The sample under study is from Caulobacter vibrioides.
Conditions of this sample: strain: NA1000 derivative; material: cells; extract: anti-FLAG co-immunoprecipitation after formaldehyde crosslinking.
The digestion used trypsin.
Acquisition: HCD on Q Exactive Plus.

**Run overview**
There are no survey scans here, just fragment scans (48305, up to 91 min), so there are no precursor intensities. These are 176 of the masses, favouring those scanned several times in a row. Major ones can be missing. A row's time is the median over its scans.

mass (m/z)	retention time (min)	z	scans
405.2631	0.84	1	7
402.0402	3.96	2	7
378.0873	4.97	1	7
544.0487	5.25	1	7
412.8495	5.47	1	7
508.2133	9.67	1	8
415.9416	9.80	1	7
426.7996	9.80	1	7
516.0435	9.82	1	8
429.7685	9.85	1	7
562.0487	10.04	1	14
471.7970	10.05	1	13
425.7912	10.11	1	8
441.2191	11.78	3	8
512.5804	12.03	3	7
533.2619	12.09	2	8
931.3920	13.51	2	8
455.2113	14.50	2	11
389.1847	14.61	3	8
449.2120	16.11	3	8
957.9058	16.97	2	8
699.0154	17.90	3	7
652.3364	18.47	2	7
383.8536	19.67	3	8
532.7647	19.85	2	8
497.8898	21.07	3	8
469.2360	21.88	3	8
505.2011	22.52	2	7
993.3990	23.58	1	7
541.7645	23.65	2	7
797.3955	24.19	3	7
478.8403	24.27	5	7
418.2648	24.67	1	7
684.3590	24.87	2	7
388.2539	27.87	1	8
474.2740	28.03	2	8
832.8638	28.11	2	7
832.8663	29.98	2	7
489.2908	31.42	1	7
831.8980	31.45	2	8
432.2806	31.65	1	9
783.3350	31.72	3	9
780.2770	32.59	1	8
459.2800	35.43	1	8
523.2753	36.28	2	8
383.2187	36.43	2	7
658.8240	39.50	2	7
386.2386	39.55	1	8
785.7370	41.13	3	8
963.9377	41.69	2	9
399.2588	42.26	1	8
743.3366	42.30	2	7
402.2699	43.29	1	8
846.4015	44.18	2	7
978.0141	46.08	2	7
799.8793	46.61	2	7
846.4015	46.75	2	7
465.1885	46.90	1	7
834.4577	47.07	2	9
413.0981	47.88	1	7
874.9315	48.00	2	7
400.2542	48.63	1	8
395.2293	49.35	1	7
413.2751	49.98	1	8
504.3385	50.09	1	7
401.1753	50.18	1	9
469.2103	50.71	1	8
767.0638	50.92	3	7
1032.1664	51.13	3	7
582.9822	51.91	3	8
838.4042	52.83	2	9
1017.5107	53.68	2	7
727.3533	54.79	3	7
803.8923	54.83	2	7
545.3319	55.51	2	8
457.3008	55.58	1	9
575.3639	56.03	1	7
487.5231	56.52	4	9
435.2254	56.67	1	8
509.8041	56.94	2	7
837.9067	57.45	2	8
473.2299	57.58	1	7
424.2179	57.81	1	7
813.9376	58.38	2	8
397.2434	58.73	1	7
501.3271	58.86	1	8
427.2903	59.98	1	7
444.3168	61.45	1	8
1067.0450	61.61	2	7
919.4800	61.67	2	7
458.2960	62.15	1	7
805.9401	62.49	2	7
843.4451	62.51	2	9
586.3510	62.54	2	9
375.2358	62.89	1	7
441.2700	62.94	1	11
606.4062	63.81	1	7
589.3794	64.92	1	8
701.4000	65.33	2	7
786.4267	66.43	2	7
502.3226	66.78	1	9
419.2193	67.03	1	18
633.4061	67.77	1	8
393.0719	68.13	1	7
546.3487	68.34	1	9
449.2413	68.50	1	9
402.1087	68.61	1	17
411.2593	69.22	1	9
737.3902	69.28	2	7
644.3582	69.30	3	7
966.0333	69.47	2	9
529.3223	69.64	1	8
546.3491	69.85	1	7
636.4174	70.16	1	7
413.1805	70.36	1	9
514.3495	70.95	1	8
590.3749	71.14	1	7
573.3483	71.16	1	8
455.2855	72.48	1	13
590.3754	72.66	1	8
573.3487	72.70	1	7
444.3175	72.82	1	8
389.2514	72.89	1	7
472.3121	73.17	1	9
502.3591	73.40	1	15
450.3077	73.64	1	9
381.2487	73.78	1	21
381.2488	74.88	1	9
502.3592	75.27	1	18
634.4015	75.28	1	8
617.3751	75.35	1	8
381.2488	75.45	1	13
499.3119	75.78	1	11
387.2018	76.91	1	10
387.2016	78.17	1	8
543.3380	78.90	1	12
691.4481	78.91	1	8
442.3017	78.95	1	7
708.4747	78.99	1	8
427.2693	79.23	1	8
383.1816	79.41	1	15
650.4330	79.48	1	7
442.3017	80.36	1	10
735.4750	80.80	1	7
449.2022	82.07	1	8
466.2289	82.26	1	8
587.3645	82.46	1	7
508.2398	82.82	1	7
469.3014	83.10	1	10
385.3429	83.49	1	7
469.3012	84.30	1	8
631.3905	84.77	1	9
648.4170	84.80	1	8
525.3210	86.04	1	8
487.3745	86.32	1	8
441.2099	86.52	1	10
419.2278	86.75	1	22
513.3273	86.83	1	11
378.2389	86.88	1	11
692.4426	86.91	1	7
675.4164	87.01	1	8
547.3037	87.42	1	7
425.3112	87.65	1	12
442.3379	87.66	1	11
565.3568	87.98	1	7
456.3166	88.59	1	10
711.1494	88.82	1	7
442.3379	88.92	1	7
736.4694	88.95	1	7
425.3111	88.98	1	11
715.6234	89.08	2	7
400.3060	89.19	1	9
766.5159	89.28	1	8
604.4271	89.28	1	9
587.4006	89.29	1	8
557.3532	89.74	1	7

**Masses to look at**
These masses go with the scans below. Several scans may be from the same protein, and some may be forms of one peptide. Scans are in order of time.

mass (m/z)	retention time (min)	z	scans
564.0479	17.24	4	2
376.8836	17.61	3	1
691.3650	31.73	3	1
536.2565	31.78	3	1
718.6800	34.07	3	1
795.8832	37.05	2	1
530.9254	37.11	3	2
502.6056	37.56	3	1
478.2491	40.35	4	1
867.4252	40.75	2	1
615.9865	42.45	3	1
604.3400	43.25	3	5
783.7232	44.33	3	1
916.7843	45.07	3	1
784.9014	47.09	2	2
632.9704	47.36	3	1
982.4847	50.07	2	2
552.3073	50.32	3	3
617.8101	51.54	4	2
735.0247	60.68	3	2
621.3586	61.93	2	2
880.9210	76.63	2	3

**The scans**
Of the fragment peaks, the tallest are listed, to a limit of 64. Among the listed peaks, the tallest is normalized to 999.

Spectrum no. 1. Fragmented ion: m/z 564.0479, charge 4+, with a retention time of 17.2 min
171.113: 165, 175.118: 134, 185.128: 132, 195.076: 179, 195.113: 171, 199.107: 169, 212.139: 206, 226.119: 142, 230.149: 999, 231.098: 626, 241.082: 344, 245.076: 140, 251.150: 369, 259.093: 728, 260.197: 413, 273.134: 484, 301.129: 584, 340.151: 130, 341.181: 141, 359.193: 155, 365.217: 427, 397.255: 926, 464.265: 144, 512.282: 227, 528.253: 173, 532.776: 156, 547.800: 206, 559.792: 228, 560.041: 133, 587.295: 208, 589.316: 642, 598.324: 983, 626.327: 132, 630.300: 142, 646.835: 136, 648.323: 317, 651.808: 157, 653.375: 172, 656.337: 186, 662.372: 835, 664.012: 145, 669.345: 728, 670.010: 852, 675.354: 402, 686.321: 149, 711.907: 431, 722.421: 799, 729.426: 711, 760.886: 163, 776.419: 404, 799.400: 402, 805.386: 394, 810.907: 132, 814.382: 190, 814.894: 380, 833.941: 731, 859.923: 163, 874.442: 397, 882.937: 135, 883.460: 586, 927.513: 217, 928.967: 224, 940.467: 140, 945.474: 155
Matched peaks: none
Interpretation: unidentified

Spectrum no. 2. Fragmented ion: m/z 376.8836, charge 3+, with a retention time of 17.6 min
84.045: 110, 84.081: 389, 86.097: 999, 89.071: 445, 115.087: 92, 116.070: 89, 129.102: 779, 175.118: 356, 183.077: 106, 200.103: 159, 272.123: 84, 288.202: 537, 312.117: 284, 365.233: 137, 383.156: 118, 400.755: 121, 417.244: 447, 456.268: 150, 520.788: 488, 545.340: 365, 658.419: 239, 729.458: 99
Matched peaks: 175.118 [y1 +R], 288.202 [y2 +L], 417.244 [y3 +E], 545.340 [y4 +K], 658.419 [y5 +L], 729.458 [y6 +A], 365.233 [y6(2+)], 400.755 [y7(2+) +A], 200.103 [b2 +AQ], 456.268 [y8-H2O(2+)], 520.788 [y9-NH3(2+)], 183.077 [b2-NH3], 312.117 [b3-NH3], 383.156 [b4-NH3], 272.123 [EAA internal], 84.045 [immonium E-H2O], 84.081 [immonium K-NH3], 86.097 [immonium L/I]
Interpretation: AQEAALKELR, very high
Protein: RND family efflux transporter, MFP subunit (CCNA_03300, A0A0H3CC02)

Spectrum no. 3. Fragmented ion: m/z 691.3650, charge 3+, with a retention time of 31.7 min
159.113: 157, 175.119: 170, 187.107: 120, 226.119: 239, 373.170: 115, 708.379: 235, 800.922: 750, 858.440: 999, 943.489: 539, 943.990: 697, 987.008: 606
Matched peaks: 175.119 [y1 +R], 708.379 [y12(2+)], 800.922 [y14(2+) +GQ], 858.440 [y15(2+) +D], 943.489 [y17(2+) +GL], 987.008 [y18(2+) +S], 187.107 [b2 +VS], 226.119 [b3-H2O], 159.113 [a2], 373.170 [SGLD internal], 943.990 [y17(2+) M+1]
Interpretation: VSGLDGQGVLSQEQIETRR, high
Protein: RND family efflux transporter, MFP subunit (CCNA_03300, A0A0H3CC02)

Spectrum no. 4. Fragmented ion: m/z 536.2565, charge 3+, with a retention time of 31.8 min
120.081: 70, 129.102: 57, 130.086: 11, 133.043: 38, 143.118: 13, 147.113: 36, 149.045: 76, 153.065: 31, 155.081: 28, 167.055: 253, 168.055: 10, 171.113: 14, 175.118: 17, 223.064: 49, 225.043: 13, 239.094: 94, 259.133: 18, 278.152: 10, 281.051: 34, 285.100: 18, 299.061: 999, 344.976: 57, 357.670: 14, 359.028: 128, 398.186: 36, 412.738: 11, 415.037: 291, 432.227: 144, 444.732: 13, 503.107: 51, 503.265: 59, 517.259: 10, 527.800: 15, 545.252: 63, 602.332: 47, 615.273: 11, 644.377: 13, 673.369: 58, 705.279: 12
Matched peaks: 147.113 [y1 +K], 278.152 [y2 +M], 432.227 [y4 +PG], 503.265 [y5 +A], 602.332 [y6 +V], 673.369 [y7 +A], 285.100 [b2 +HM[Oxidation]], 398.186 [b3 +L], 545.252 [b4 +F], 705.279 [b5 +C[Carbamidomethyl]], 129.102 [y1-H2O], 130.086 [y1-NH3], 517.259 [a4], 120.081 [immonium F], 133.043 [immonium C(cam)]
Interpretation: HM[Oxidation]LFC[Carbamidomethyl]TQAVAPGMK, very high
Protein: D-xylose 1-dehydrogenase (xylB, B8H1Z0)

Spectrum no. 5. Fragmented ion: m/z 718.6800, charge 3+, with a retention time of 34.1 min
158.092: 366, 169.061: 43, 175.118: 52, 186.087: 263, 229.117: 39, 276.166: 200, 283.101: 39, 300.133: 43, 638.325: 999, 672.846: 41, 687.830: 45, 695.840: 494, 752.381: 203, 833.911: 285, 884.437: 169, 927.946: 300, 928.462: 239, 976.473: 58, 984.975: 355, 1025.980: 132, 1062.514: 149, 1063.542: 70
Matched peaks: 175.118 [y1 +R], 276.166 [y2 +T], 1062.514 [y9], 638.325 [y11(2+) +GR], 695.840 [y12(2+) +N[Deamidated]], 752.381 [y13(2+) +L], 833.911 [y14(2+) +Y], 884.437 [y15(2+) +T], 927.946 [y16(2+) +S], 984.975 [y17(2+) +N], 186.087 [b2 +NA], 300.133 [b3 +N], 169.061 [b2-NH3], 283.101 [b3-NH3], 158.092 [a2], 229.117 [LN[Deamidated] internal]
Interpretation: NANSTYLN[Deamidated]GRPFGENLETR, very high
Protein: Glucokinase (CCNA_02549, A0A0H3CAT2)

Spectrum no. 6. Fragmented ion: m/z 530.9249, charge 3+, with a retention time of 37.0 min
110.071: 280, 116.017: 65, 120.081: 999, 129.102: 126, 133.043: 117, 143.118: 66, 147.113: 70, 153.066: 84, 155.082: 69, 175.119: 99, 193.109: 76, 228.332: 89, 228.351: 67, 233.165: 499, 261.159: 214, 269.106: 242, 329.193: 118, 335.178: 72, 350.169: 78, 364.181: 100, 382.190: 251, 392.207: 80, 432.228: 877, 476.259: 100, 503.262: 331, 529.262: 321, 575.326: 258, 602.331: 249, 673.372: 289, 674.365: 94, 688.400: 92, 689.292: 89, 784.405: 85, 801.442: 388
Compared with scan 4, the neutral mass is about 15.99 Da lighter. The peaks in common include scan 4's y1, y4, y5, y6 and y7. Shifted by that mass: that scan's b2 to 269.106, b3 to 382.190, b4 to 529.262, b5 to 689.292.
Matched peaks: 147.113 [y1 +K], 335.178 [y3 +GM], 432.228 [y4 +P], 503.262 [y5 +A], 602.331 [y6 +V], 673.372 [y7 +A], 801.442 [y8 +Q], 269.106 [b2 +HM], 382.190 [b3 +L], 529.262 [b4 +F], 689.292 [b5 +C[Carbamidomethyl]], 129.102 [y1-H2O], 784.405 [y8-NH3], 364.181 [b3-H2O], 155.082 [PG internal], 233.165 [LF-CO internal], 261.159 [LF internal], 110.071 [immonium H], 120.081 [immonium F], 133.043 [immonium C(cam)]
Interpretation: HMLFC[Carbamidomethyl]TQAVAPGMK, very high
Protein: D-xylose 1-dehydrogenase (xylB, B8H1Z0)

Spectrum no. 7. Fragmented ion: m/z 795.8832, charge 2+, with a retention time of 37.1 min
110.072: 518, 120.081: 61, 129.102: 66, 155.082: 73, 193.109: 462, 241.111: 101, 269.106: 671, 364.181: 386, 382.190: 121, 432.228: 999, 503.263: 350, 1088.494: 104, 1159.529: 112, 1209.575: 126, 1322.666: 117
Same neutral mass as scan 6, at another charge and at about the same time. The peaks in common include scan 6's b2, b3, y4 and y5.
Matched peaks: 432.228 [y4], 503.263 [y5 +A], 1209.575 [y11], 1322.666 [y12 +L], 269.106 [b2 +HM], 382.190 [b3 +L], 1088.494 [b9], 1159.529 [b10 +A], 129.102 [y1-H2O], 364.181 [b3-H2O], 241.111 [a2], 155.082 [PG internal], 110.072 [immonium H], 120.081 [immonium F]
Interpretation: HMLFC[Carbamidomethyl]TQAVAPGMK, high
Protein: D-xylose 1-dehydrogenase (xylB, B8H1Z0)

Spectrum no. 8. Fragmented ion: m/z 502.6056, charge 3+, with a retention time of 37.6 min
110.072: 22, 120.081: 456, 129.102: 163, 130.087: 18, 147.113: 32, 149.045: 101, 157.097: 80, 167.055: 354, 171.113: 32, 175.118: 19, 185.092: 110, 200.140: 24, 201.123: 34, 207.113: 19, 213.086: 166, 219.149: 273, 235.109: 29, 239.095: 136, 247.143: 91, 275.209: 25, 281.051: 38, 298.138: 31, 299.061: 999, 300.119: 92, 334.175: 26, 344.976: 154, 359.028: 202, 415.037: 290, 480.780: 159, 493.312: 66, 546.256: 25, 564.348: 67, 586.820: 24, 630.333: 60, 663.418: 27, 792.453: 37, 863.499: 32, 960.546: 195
Matched peaks: 147.113 [y1 +K], 275.209 [y2 +K], 493.312 [y4 +FA], 564.348 [y5 +A], 663.418 [y6 +V], 792.453 [y7 +E], 863.499 [y8 +A], 960.546 [y9 +P], 480.780 [y9(2+)], 586.820 [y11(2+) +PD], 630.333 [y12(2+) +S], 247.143 [b2 +VF], 334.175 [b3 +S], 546.256 [b5 +PD], 129.102 [y1-H2O], 130.087 [y1-NH3], 219.149 [a2], 298.138 [PAE internal], 300.119 [SPD internal], 120.081 [immonium F]
Interpretation: VFSPDPAEVAFAKK, very high
Protein: Citrate lyase beta subunit (CCNA_03094, A0A0H3CAR4)

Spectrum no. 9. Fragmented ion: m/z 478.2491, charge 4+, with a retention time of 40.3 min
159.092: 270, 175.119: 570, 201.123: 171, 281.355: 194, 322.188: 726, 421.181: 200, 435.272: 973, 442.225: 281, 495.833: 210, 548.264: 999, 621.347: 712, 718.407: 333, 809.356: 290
Matched peaks: 175.119 [y1 +R], 322.188 [y2 +F], 435.272 [y3 +I], 621.347 [y4 +W], 718.407 [y5 +P], 442.225 [b8(2+)], 548.264 [b10(2+) +PD], 421.181 [HAPD internal], 159.092 [immonium W]
Interpretation: SAKPYQHAPDPPWIFR, high
Protein: Methylmalonyl-CoA mutase MeaA-like protein (CCNA_03177, A0A0H3CCK3)

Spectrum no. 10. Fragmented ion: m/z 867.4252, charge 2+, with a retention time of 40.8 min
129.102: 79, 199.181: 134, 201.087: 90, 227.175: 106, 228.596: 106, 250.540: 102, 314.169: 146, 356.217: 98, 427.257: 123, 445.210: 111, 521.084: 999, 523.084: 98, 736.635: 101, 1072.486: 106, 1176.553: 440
Matched peaks: 1176.553 [y12], 227.175 [b2 +IL], 356.217 [b3 +E], 427.257 [b4 +A], 129.102 [y1-H2O], 199.181 [a2], 314.169 [LEA internal], 445.210 [LEAM internal]
Interpretation: ILEAMPDGTGVAM[Oxidation]IDGK, high
Protein: Citrate lyase beta subunit (CCNA_03094, A0A0H3CAR4)

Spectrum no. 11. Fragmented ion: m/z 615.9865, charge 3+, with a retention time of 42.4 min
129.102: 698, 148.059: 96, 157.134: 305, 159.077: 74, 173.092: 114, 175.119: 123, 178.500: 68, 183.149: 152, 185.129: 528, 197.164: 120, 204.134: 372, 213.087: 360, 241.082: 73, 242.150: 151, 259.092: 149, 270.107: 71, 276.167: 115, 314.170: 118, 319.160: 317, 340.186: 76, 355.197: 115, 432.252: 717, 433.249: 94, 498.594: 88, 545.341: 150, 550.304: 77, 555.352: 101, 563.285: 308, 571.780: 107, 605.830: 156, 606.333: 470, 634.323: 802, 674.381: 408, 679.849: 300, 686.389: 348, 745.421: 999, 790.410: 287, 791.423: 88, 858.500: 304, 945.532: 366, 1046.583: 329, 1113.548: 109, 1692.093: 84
Matched peaks: 204.134 [y2 +GK], 319.160 [y3 +D], 432.252 [y4 +I], 563.285 [y5 +M], 634.323 [y6 +A], 790.410 [y8 +GV], 555.352 [b5], 686.389 [b6 +M], 1113.548 [b11], 129.102 [y1-H2O], 571.780 [y12-H2O(2+)], 270.107 [PDG internal], 314.170 [LEA internal]
Interpretation: KILEAMPDGTGVAMIDGK, very high
Protein: Citrate lyase beta subunit (CCNA_03094, A0A0H3CAR4)
Further peaks fit a co-eluting peptide: LATSLAELGVTR, charge 2, m/z 615.86; its peaks: 175.119 [y1], 185.129 [b2], 276.167 [y2], 545.341 [y5], 674.381 [y6], 745.421 [y7], 858.500 [y8], 945.532 [y9], 1046.583 [y10]

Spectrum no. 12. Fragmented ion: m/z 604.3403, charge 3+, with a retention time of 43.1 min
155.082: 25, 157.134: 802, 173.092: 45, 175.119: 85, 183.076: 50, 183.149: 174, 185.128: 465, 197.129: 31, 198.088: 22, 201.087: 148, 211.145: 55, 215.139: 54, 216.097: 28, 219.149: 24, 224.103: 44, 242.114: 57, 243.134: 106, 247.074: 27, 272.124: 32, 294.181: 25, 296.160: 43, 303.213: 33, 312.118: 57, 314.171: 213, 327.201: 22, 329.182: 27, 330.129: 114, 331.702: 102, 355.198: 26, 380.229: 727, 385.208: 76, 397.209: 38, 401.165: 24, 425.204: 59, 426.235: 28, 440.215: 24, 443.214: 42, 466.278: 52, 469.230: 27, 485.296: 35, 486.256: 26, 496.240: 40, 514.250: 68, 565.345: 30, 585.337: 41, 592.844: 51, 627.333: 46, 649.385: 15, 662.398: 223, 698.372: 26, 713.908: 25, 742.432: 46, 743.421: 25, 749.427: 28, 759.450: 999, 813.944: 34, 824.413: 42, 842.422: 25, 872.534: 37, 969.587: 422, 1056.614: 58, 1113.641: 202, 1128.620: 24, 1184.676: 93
Matched peaks: 175.119 [y1 +R], 303.213 [y2 +K], 466.278 [y3 +Y], 565.345 [y4 +V], 662.398 [y5 +P], 331.702 [y5(2+)], 759.450 [y6 +P], 380.229 [y6(2+)], 872.534 [y7 +I], 969.587 [y8 +P], 485.296 [y8(2+)], 1056.614 [y9 +S], 1113.641 [y10 +G], 1184.676 [y11 +A], 592.844 [y11(2+)], 649.385 [y12(2+) +L], 713.908 [y13(2+) +E], 749.427 [y14(2+) +A], 813.944 [y15(2+) +E], 185.128 [b2 +AL], 314.171 [b3 +E], 385.208 [b4 +A], 514.250 [b5 +E], 627.333 [b6 +L], 698.372 [b7 +A], 842.422 [b9 +GS], 296.160 [b3-H2O], 496.240 [b5-H2O], 824.413 [b9-H2O], 157.134 [a2], 486.256 [a5], 173.092 [EA-CO internal], 183.076 [EA-H2O internal], 183.149 [PI-CO internal], 197.129 [PV internal], 198.088 [AGS-H2O internal], 201.087 [EA internal], 211.145 [PI internal], 215.139 [LE-CO internal], 216.097 [AGS internal], 224.103 [GSP-H2O internal], 242.114 [GSP internal], 243.134 [LE internal], 294.181 [PPV internal], 312.118 [EAE-H2O internal], 329.182 [LAGS internal], 330.129 [EAE internal], 355.198 [GSPI internal], 443.214 [LEAE internal], 585.337 [PPVYK internal]
Interpretation: ALEAELAGSPIPPVYKR, very high
Protein: D-xylose 1-dehydrogenase (xylB, B8H1Z0)

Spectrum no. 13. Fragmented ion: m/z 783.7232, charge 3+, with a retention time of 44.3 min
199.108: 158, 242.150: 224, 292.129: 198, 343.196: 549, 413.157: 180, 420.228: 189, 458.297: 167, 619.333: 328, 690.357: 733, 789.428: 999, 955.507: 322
Matched peaks: 420.228 [y3 +C[Carbamidomethyl]LK], 619.333 [y5 +AQ], 690.357 [y6 +A], 789.428 [y7 +V], 199.108 [TP internal], 242.150 [QI internal]
Interpretation: QEKWYTPEGEAQIVAAQC[Carbamidomethyl]LK, low
Protein: D-xylose 1-dehydrogenase (xylB, B8H1Z0), if the peptide is right

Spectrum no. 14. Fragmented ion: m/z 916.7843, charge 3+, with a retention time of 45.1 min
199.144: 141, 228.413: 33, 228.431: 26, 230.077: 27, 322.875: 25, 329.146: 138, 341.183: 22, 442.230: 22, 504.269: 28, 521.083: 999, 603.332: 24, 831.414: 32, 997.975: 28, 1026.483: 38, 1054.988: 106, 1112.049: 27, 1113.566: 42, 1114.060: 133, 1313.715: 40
Matched peaks: 504.269 [y4], 603.332 [y5 +V], 831.414 [y17(2+)], 997.975 [y20(2+) +SMD], 1026.483 [y21(2+) +G], 1054.988 [y22(2+) +G], 199.144 [b2 +VV], 329.146 [VND internal], 442.230 [VNDL internal]
Interpretation: VVVNDLGGSMDGSGGSSEAAQKVVDEIK, high
Protein: Short-chain alcohol dehydrogenase (CCNA_02178, A0A0H3C9R0)

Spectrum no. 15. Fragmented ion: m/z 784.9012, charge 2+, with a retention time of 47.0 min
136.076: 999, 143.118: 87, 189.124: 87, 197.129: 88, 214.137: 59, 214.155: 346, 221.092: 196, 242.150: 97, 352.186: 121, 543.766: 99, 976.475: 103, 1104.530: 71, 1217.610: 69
Matched peaks: 189.124 [y2 +GL], 352.186 [y3 +Y], 242.150 [b2 +QI], 976.475 [b9], 1104.530 [b11 +AG], 1217.610 [b12 +L], 543.766 [b11-H2O(2+)], 214.155 [a2], 221.092 [YG internal], 136.076 [immonium Y]
Interpretation: QIAGKDAEYAGLYGL, high
Protein: Citrate lyase beta subunit (CCNA_03094, A0A0H3CAR4)

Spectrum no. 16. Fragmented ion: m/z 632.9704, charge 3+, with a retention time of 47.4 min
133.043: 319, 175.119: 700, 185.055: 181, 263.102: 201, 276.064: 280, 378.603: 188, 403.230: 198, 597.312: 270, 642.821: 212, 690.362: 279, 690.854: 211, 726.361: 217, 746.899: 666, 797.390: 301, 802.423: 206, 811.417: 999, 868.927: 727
Matched peaks: 175.119 [y1 +R], 597.312 [y4 +FFQ], 726.361 [y5 +E], 797.390 [y6 +A], 690.362 [y11(2+)], 746.899 [y12(2+) +L], 811.417 [y13(2+) +E], 868.927 [y14(2+) +D], 276.064 [b2 +C[Carbamidomethyl]D], 133.043 [a1]
Interpretation: C[Carbamidomethyl]DELERPTVAEFFQR, very high
Protein: Cobaltochelatase subunit CobS (CCNA_03115, A0A0H3CCB1)

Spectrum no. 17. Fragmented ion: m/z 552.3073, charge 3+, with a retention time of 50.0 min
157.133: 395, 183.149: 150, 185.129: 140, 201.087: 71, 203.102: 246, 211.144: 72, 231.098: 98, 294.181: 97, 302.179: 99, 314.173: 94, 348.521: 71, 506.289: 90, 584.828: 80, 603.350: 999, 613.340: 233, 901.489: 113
Compared with scan 12, the neutral mass is about 156.10 Da lighter. The peaks in common include that scan's b2 and b3. Shifted by that mass, divided by the ion's charge: scan 12's y6 to 603.350 (y5 here), y6(2+) to 302.179 (y5(2+) here).
Matched peaks: 603.350 [y5], 302.179 [y5(2+)], 185.129 [b2 +AL], 314.173 [b3 +E], 157.133 [a2], 183.149 [PI-CO internal], 201.087 [EA internal], 211.144 [PI internal], 294.181 [PPV internal]
Interpretation: ALEAELAGSPIPPVYK, high
Protein: D-xylose 1-dehydrogenase (xylB, B8H1Z0)

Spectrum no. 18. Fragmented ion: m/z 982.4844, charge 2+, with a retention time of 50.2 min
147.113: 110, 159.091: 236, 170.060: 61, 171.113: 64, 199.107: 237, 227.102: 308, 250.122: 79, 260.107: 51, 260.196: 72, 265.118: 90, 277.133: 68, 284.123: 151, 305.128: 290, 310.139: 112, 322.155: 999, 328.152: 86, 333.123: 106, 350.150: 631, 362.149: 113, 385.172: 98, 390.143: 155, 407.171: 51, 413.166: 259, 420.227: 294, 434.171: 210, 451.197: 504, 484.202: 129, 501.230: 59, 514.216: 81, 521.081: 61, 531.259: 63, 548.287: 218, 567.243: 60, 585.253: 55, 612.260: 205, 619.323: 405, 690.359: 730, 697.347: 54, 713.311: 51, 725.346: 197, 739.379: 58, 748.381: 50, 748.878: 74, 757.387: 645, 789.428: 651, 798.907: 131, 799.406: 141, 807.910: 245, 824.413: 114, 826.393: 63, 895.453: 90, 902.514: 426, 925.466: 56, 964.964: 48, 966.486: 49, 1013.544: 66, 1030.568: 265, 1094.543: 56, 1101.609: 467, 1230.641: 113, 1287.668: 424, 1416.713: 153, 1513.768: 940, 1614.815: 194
Matched peaks: 147.113 [y1 +K], 260.196 [y2 +L], 420.227 [y3 +C[Carbamidomethyl]], 548.287 [y4 +Q], 619.323 [y5 +A], 690.359 [y6 +A], 789.428 [y7 +V], 902.514 [y8 +I], 1030.568 [y9 +Q], 1101.609 [y10 +A], 1230.641 [y11 +E], 1287.668 [y12 +G], 1416.713 [y13 +E], 1513.768 [y14 +P], 757.387 [y14(2+)], 1614.815 [y15 +T], 807.910 [y15(2+)], 350.150 [b2 +WY], 451.197 [b3 +T], 531.259 [y4-NH3], 1013.544 [y9-NH3], 748.381 [y14-H2O(2+)], 748.878 [y14-NH3(2+)], 798.907 [y15-H2O(2+)], 322.155 [a2], 171.113 [VA internal], 199.107 [TP internal], 227.102 [PE internal], 265.118 [YT internal], 284.123 [PEG internal], 310.139 [TPE-H2O internal], 328.152 [TPE internal], 385.172 [TPEG internal], 413.166 [PEGE internal], 484.202 [PEGEA internal], 612.260 [PEGEAQ internal], 159.091 [immonium W], 799.406 [y15-H2O(2+) M+1]
Interpretation: WYTPEGEAQIVAAQC[Carbamidomethyl]LK, very high
Protein: D-xylose 1-dehydrogenase (xylB, B8H1Z0)

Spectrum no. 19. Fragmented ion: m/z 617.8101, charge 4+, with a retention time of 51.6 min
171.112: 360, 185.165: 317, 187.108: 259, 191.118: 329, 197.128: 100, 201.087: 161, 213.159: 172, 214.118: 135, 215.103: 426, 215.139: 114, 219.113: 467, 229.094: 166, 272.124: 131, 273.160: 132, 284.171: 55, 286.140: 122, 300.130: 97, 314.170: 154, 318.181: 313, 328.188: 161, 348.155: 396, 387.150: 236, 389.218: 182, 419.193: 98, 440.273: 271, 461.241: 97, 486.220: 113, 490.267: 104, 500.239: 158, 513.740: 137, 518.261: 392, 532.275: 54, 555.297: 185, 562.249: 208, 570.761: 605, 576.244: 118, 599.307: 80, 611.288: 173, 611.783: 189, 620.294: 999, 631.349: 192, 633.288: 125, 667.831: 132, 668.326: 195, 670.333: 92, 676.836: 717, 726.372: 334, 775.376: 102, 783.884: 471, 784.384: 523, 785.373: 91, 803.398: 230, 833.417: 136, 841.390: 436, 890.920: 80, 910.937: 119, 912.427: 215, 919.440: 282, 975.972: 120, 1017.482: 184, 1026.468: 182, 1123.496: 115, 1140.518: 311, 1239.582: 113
Matched peaks: 284.171 [y2 +HK], 440.273 [y3 +R], 555.297 [y4 +D], 670.333 [y5 +D], 841.390 [y7 +GN], 912.427 [y8 +A], 1026.468 [y9 +N], 513.740 [y9(2+)], 1140.518 [y10 +N], 570.761 [y10(2+)], 1239.582 [y11 +V], 620.294 [y11(2+)], 676.836 [y12(2+) +L], 726.372 [y13(2+) +V], 783.884 [y14(2+) +D], 833.417 [y15(2+) +V], 919.440 [y17(2+) +GD], 171.112 [b2 +AV], 318.181 [b3 +F], 389.218 [b4 +A], 518.261 [b5 +E], 631.349 [b6 +I], 803.398 [b8 +GD], 1017.482 [b10 +VD], 1123.496 [y10-NH3], 562.249 [y10-NH3(2+)], 611.288 [y11-H2O(2+)], 611.783 [y11-NH3(2+)], 667.831 [y12-H2O(2+)], 668.326 [y12-NH3(2+)], 775.376 [y14-NH3(2+)], 910.937 [y17-NH3(2+)], 785.373 [b8-H2O], 490.267 [a5], 185.165 [VL-CO internal], 187.108 [DV-CO internal], 191.118 [FA-CO internal], 201.087 [AE internal], 213.159 [VL internal], 214.118 [VN internal], 215.103 [DV internal], 219.113 [FA internal], 229.094 [NN internal], 272.124 [GDV internal], 286.140 [IGD internal], 300.130 [NNA internal], 314.170 [AEI internal], 328.188 [DVL internal], 348.155 [FAE internal], 387.150 [GDVD internal], 461.241 [FAEI internal], 784.384 [y14(2+) M+1]
Interpretation: AVFAEIGDVDVLVNNAGNDDRHK, very high
Protein: D-xylose 1-dehydrogenase (xylB, B8H1Z0)

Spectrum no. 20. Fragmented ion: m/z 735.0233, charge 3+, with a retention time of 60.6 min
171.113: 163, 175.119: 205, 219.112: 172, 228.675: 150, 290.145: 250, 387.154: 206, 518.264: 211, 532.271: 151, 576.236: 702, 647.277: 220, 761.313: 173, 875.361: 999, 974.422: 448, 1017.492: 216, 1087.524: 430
Relative to scan 19, this peptide measures about 265.16 Da lighter. The peaks in common include that scan's b2, b5 and b10. Moved by the same mass: that scan's y7 to 576.236 (y5 here), y8 to 647.277 (y6 here), y9 to 761.313 (y7 here), y10 to 875.361 (y8 here), y11 to 974.422 (y9 here).
Matched peaks: 175.119 [y1 +R], 290.145 [y2 +D], 576.236 [y5 +GND], 647.277 [y6 +A], 761.313 [y7 +N], 875.361 [y8 +N], 974.422 [y9 +V], 1087.524 [y10 +L], 171.113 [b2 +AV], 518.264 [b5 +FAE], 1017.492 [b10], 219.112 [FA internal], 387.154 [GDVD internal]
Interpretation: AVFAEIGDVDVLVNNAGNDDR, very high
Protein: D-xylose 1-dehydrogenase (xylB, B8H1Z0)

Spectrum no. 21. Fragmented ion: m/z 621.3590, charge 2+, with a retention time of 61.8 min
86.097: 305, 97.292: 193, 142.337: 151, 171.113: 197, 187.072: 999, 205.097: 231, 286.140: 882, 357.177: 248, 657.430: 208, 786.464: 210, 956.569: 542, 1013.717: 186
Matched peaks: 657.430 [y7], 786.464 [y8 +E], 956.569 [y10 +AV], 187.072 [b2 +DA], 286.140 [b3 +V], 357.177 [b4 +A], 171.113 [AV internal], 86.097 [immonium L/I]
Interpretation: DAVAVEAALAALK, high
Protein: Methylmalonyl-CoA mutase MeaA-like protein (CCNA_03177, A0A0H3CCK3)

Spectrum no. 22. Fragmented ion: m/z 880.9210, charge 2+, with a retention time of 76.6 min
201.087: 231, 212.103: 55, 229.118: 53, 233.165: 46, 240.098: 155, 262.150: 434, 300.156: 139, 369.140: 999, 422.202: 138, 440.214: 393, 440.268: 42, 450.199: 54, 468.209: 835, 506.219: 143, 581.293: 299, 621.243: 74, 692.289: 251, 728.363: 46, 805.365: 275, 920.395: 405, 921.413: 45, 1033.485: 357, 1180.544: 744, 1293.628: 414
Matched peaks: 262.150 [y2 +SR], 506.219 [y4 +ED], 621.243 [y5 +D], 692.289 [y6 +A], 805.365 [y7 +I], 920.395 [y8 +D], 1033.485 [y9 +L], 1180.544 [y10 +F], 1293.628 [y11 +I], 240.098 [b3 +[Gln->pyro-Glu]-QGA], 369.140 [b4 +E], 468.209 [b5 +V], 581.293 [b6 +I], 728.363 [b7 +F], 450.199 [b5-H2O], 212.103 [a3], 440.214 [a5], 201.087 [AE internal], 229.118 [EV internal], 300.156 [AEV internal]
Interpretation: [Gln->pyro-Glu]-QGAEVIFLDIADEDSR, very high
Protein: D-xylose 1-dehydrogenase (xylB, B8H1Z0)

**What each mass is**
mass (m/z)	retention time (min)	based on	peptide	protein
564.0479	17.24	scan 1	unknown	-
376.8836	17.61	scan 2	AQEAALKELR	RND family efflux transporter, MFP subunit (A0A0H3CC02)
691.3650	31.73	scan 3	VSGLDGQGVLSQEQIETRR	RND family efflux transporter, MFP subunit (A0A0H3CC02)
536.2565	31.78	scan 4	HM[Oxidation]LFC[Carbamidomethyl]TQAVAPGMK	xylB
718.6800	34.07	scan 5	NANSTYLN[Deamidated]GRPFGENLETR	Glucokinase (A0A0H3CAT2)
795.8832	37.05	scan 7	HMLFC[Carbamidomethyl]TQAVAPGMK	xylB
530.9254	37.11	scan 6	HMLFC[Carbamidomethyl]TQAVAPGMK	xylB
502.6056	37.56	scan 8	VFSPDPAEVAFAKK	Citrate lyase beta subunit (A0A0H3CAR4)
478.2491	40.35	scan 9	SAKPYQHAPDPPWIFR	Methylmalonyl-CoA mutase MeaA-like protein (A0A0H3CCK3)
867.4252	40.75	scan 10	ILEAMPDGTGVAM[Oxidation]IDGK	Citrate lyase beta subunit (A0A0H3CAR4)
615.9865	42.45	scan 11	KILEAMPDGTGVAMIDGK	Citrate lyase beta subunit (A0A0H3CAR4)
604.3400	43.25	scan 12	ALEAELAGSPIPPVYKR	xylB
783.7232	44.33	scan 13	QEKWYTPEGEAQIVAAQC[Carbamidomethyl]LK (uncertain)	xylB, if the peptide is right
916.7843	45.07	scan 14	VVVNDLGGSMDGSGGSSEAAQKVVDEIK	Short-chain alcohol dehydrogenase (A0A0H3C9R0)
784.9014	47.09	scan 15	QIAGKDAEYAGLYGL	Citrate lyase beta subunit (A0A0H3CAR4)
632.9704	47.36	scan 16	C[Carbamidomethyl]DELERPTVAEFFQR	Cobaltochelatase subunit CobS (A0A0H3CCB1)
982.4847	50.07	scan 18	WYTPEGEAQIVAAQC[Carbamidomethyl]LK	xylB
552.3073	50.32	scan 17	ALEAELAGSPIPPVYK	xylB
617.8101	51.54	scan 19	AVFAEIGDVDVLVNNAGNDDRHK	xylB
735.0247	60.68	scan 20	AVFAEIGDVDVLVNNAGNDDR	xylB
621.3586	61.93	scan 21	DAVAVEAALAALK	Methylmalonyl-CoA mutase MeaA-like protein (A0A0H3CCK3)
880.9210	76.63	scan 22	[Gln->pyro-Glu]-QGAEVIFLDIADEDSR	xylB

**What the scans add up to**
- Scans 2 and 3: 2 peptides of RND family efflux transporter, MFP subunit (CCNA_03300, A0A0H3CC02). These scans cover residues 142-160 and 165-174 of its 369 residues.
- Scans 4, 6, 7, 12, 17, 18, 19, 20 and 22: 7 peptides of D-xylose 1-dehydrogenase (xylB, B8H1Z0). These scans cover residues 34-66, 77-99, 118-131 and 197-213 of its 248 residues. Scan 13 may belong here too.
- Scans 8, 10, 11 and 15: 4 peptides of Citrate lyase beta subunit (CCNA_03094, A0A0H3CAR4). These scans cover residues 289-319 and 338-352 of its 352 residues.
- Scans 9 and 21: 2 peptides of Methylmalonyl-CoA mutase MeaA-like protein (CCNA_03177, A0A0H3CCK3). These scans cover residues 2-17 and 444-456 of its 662 residues.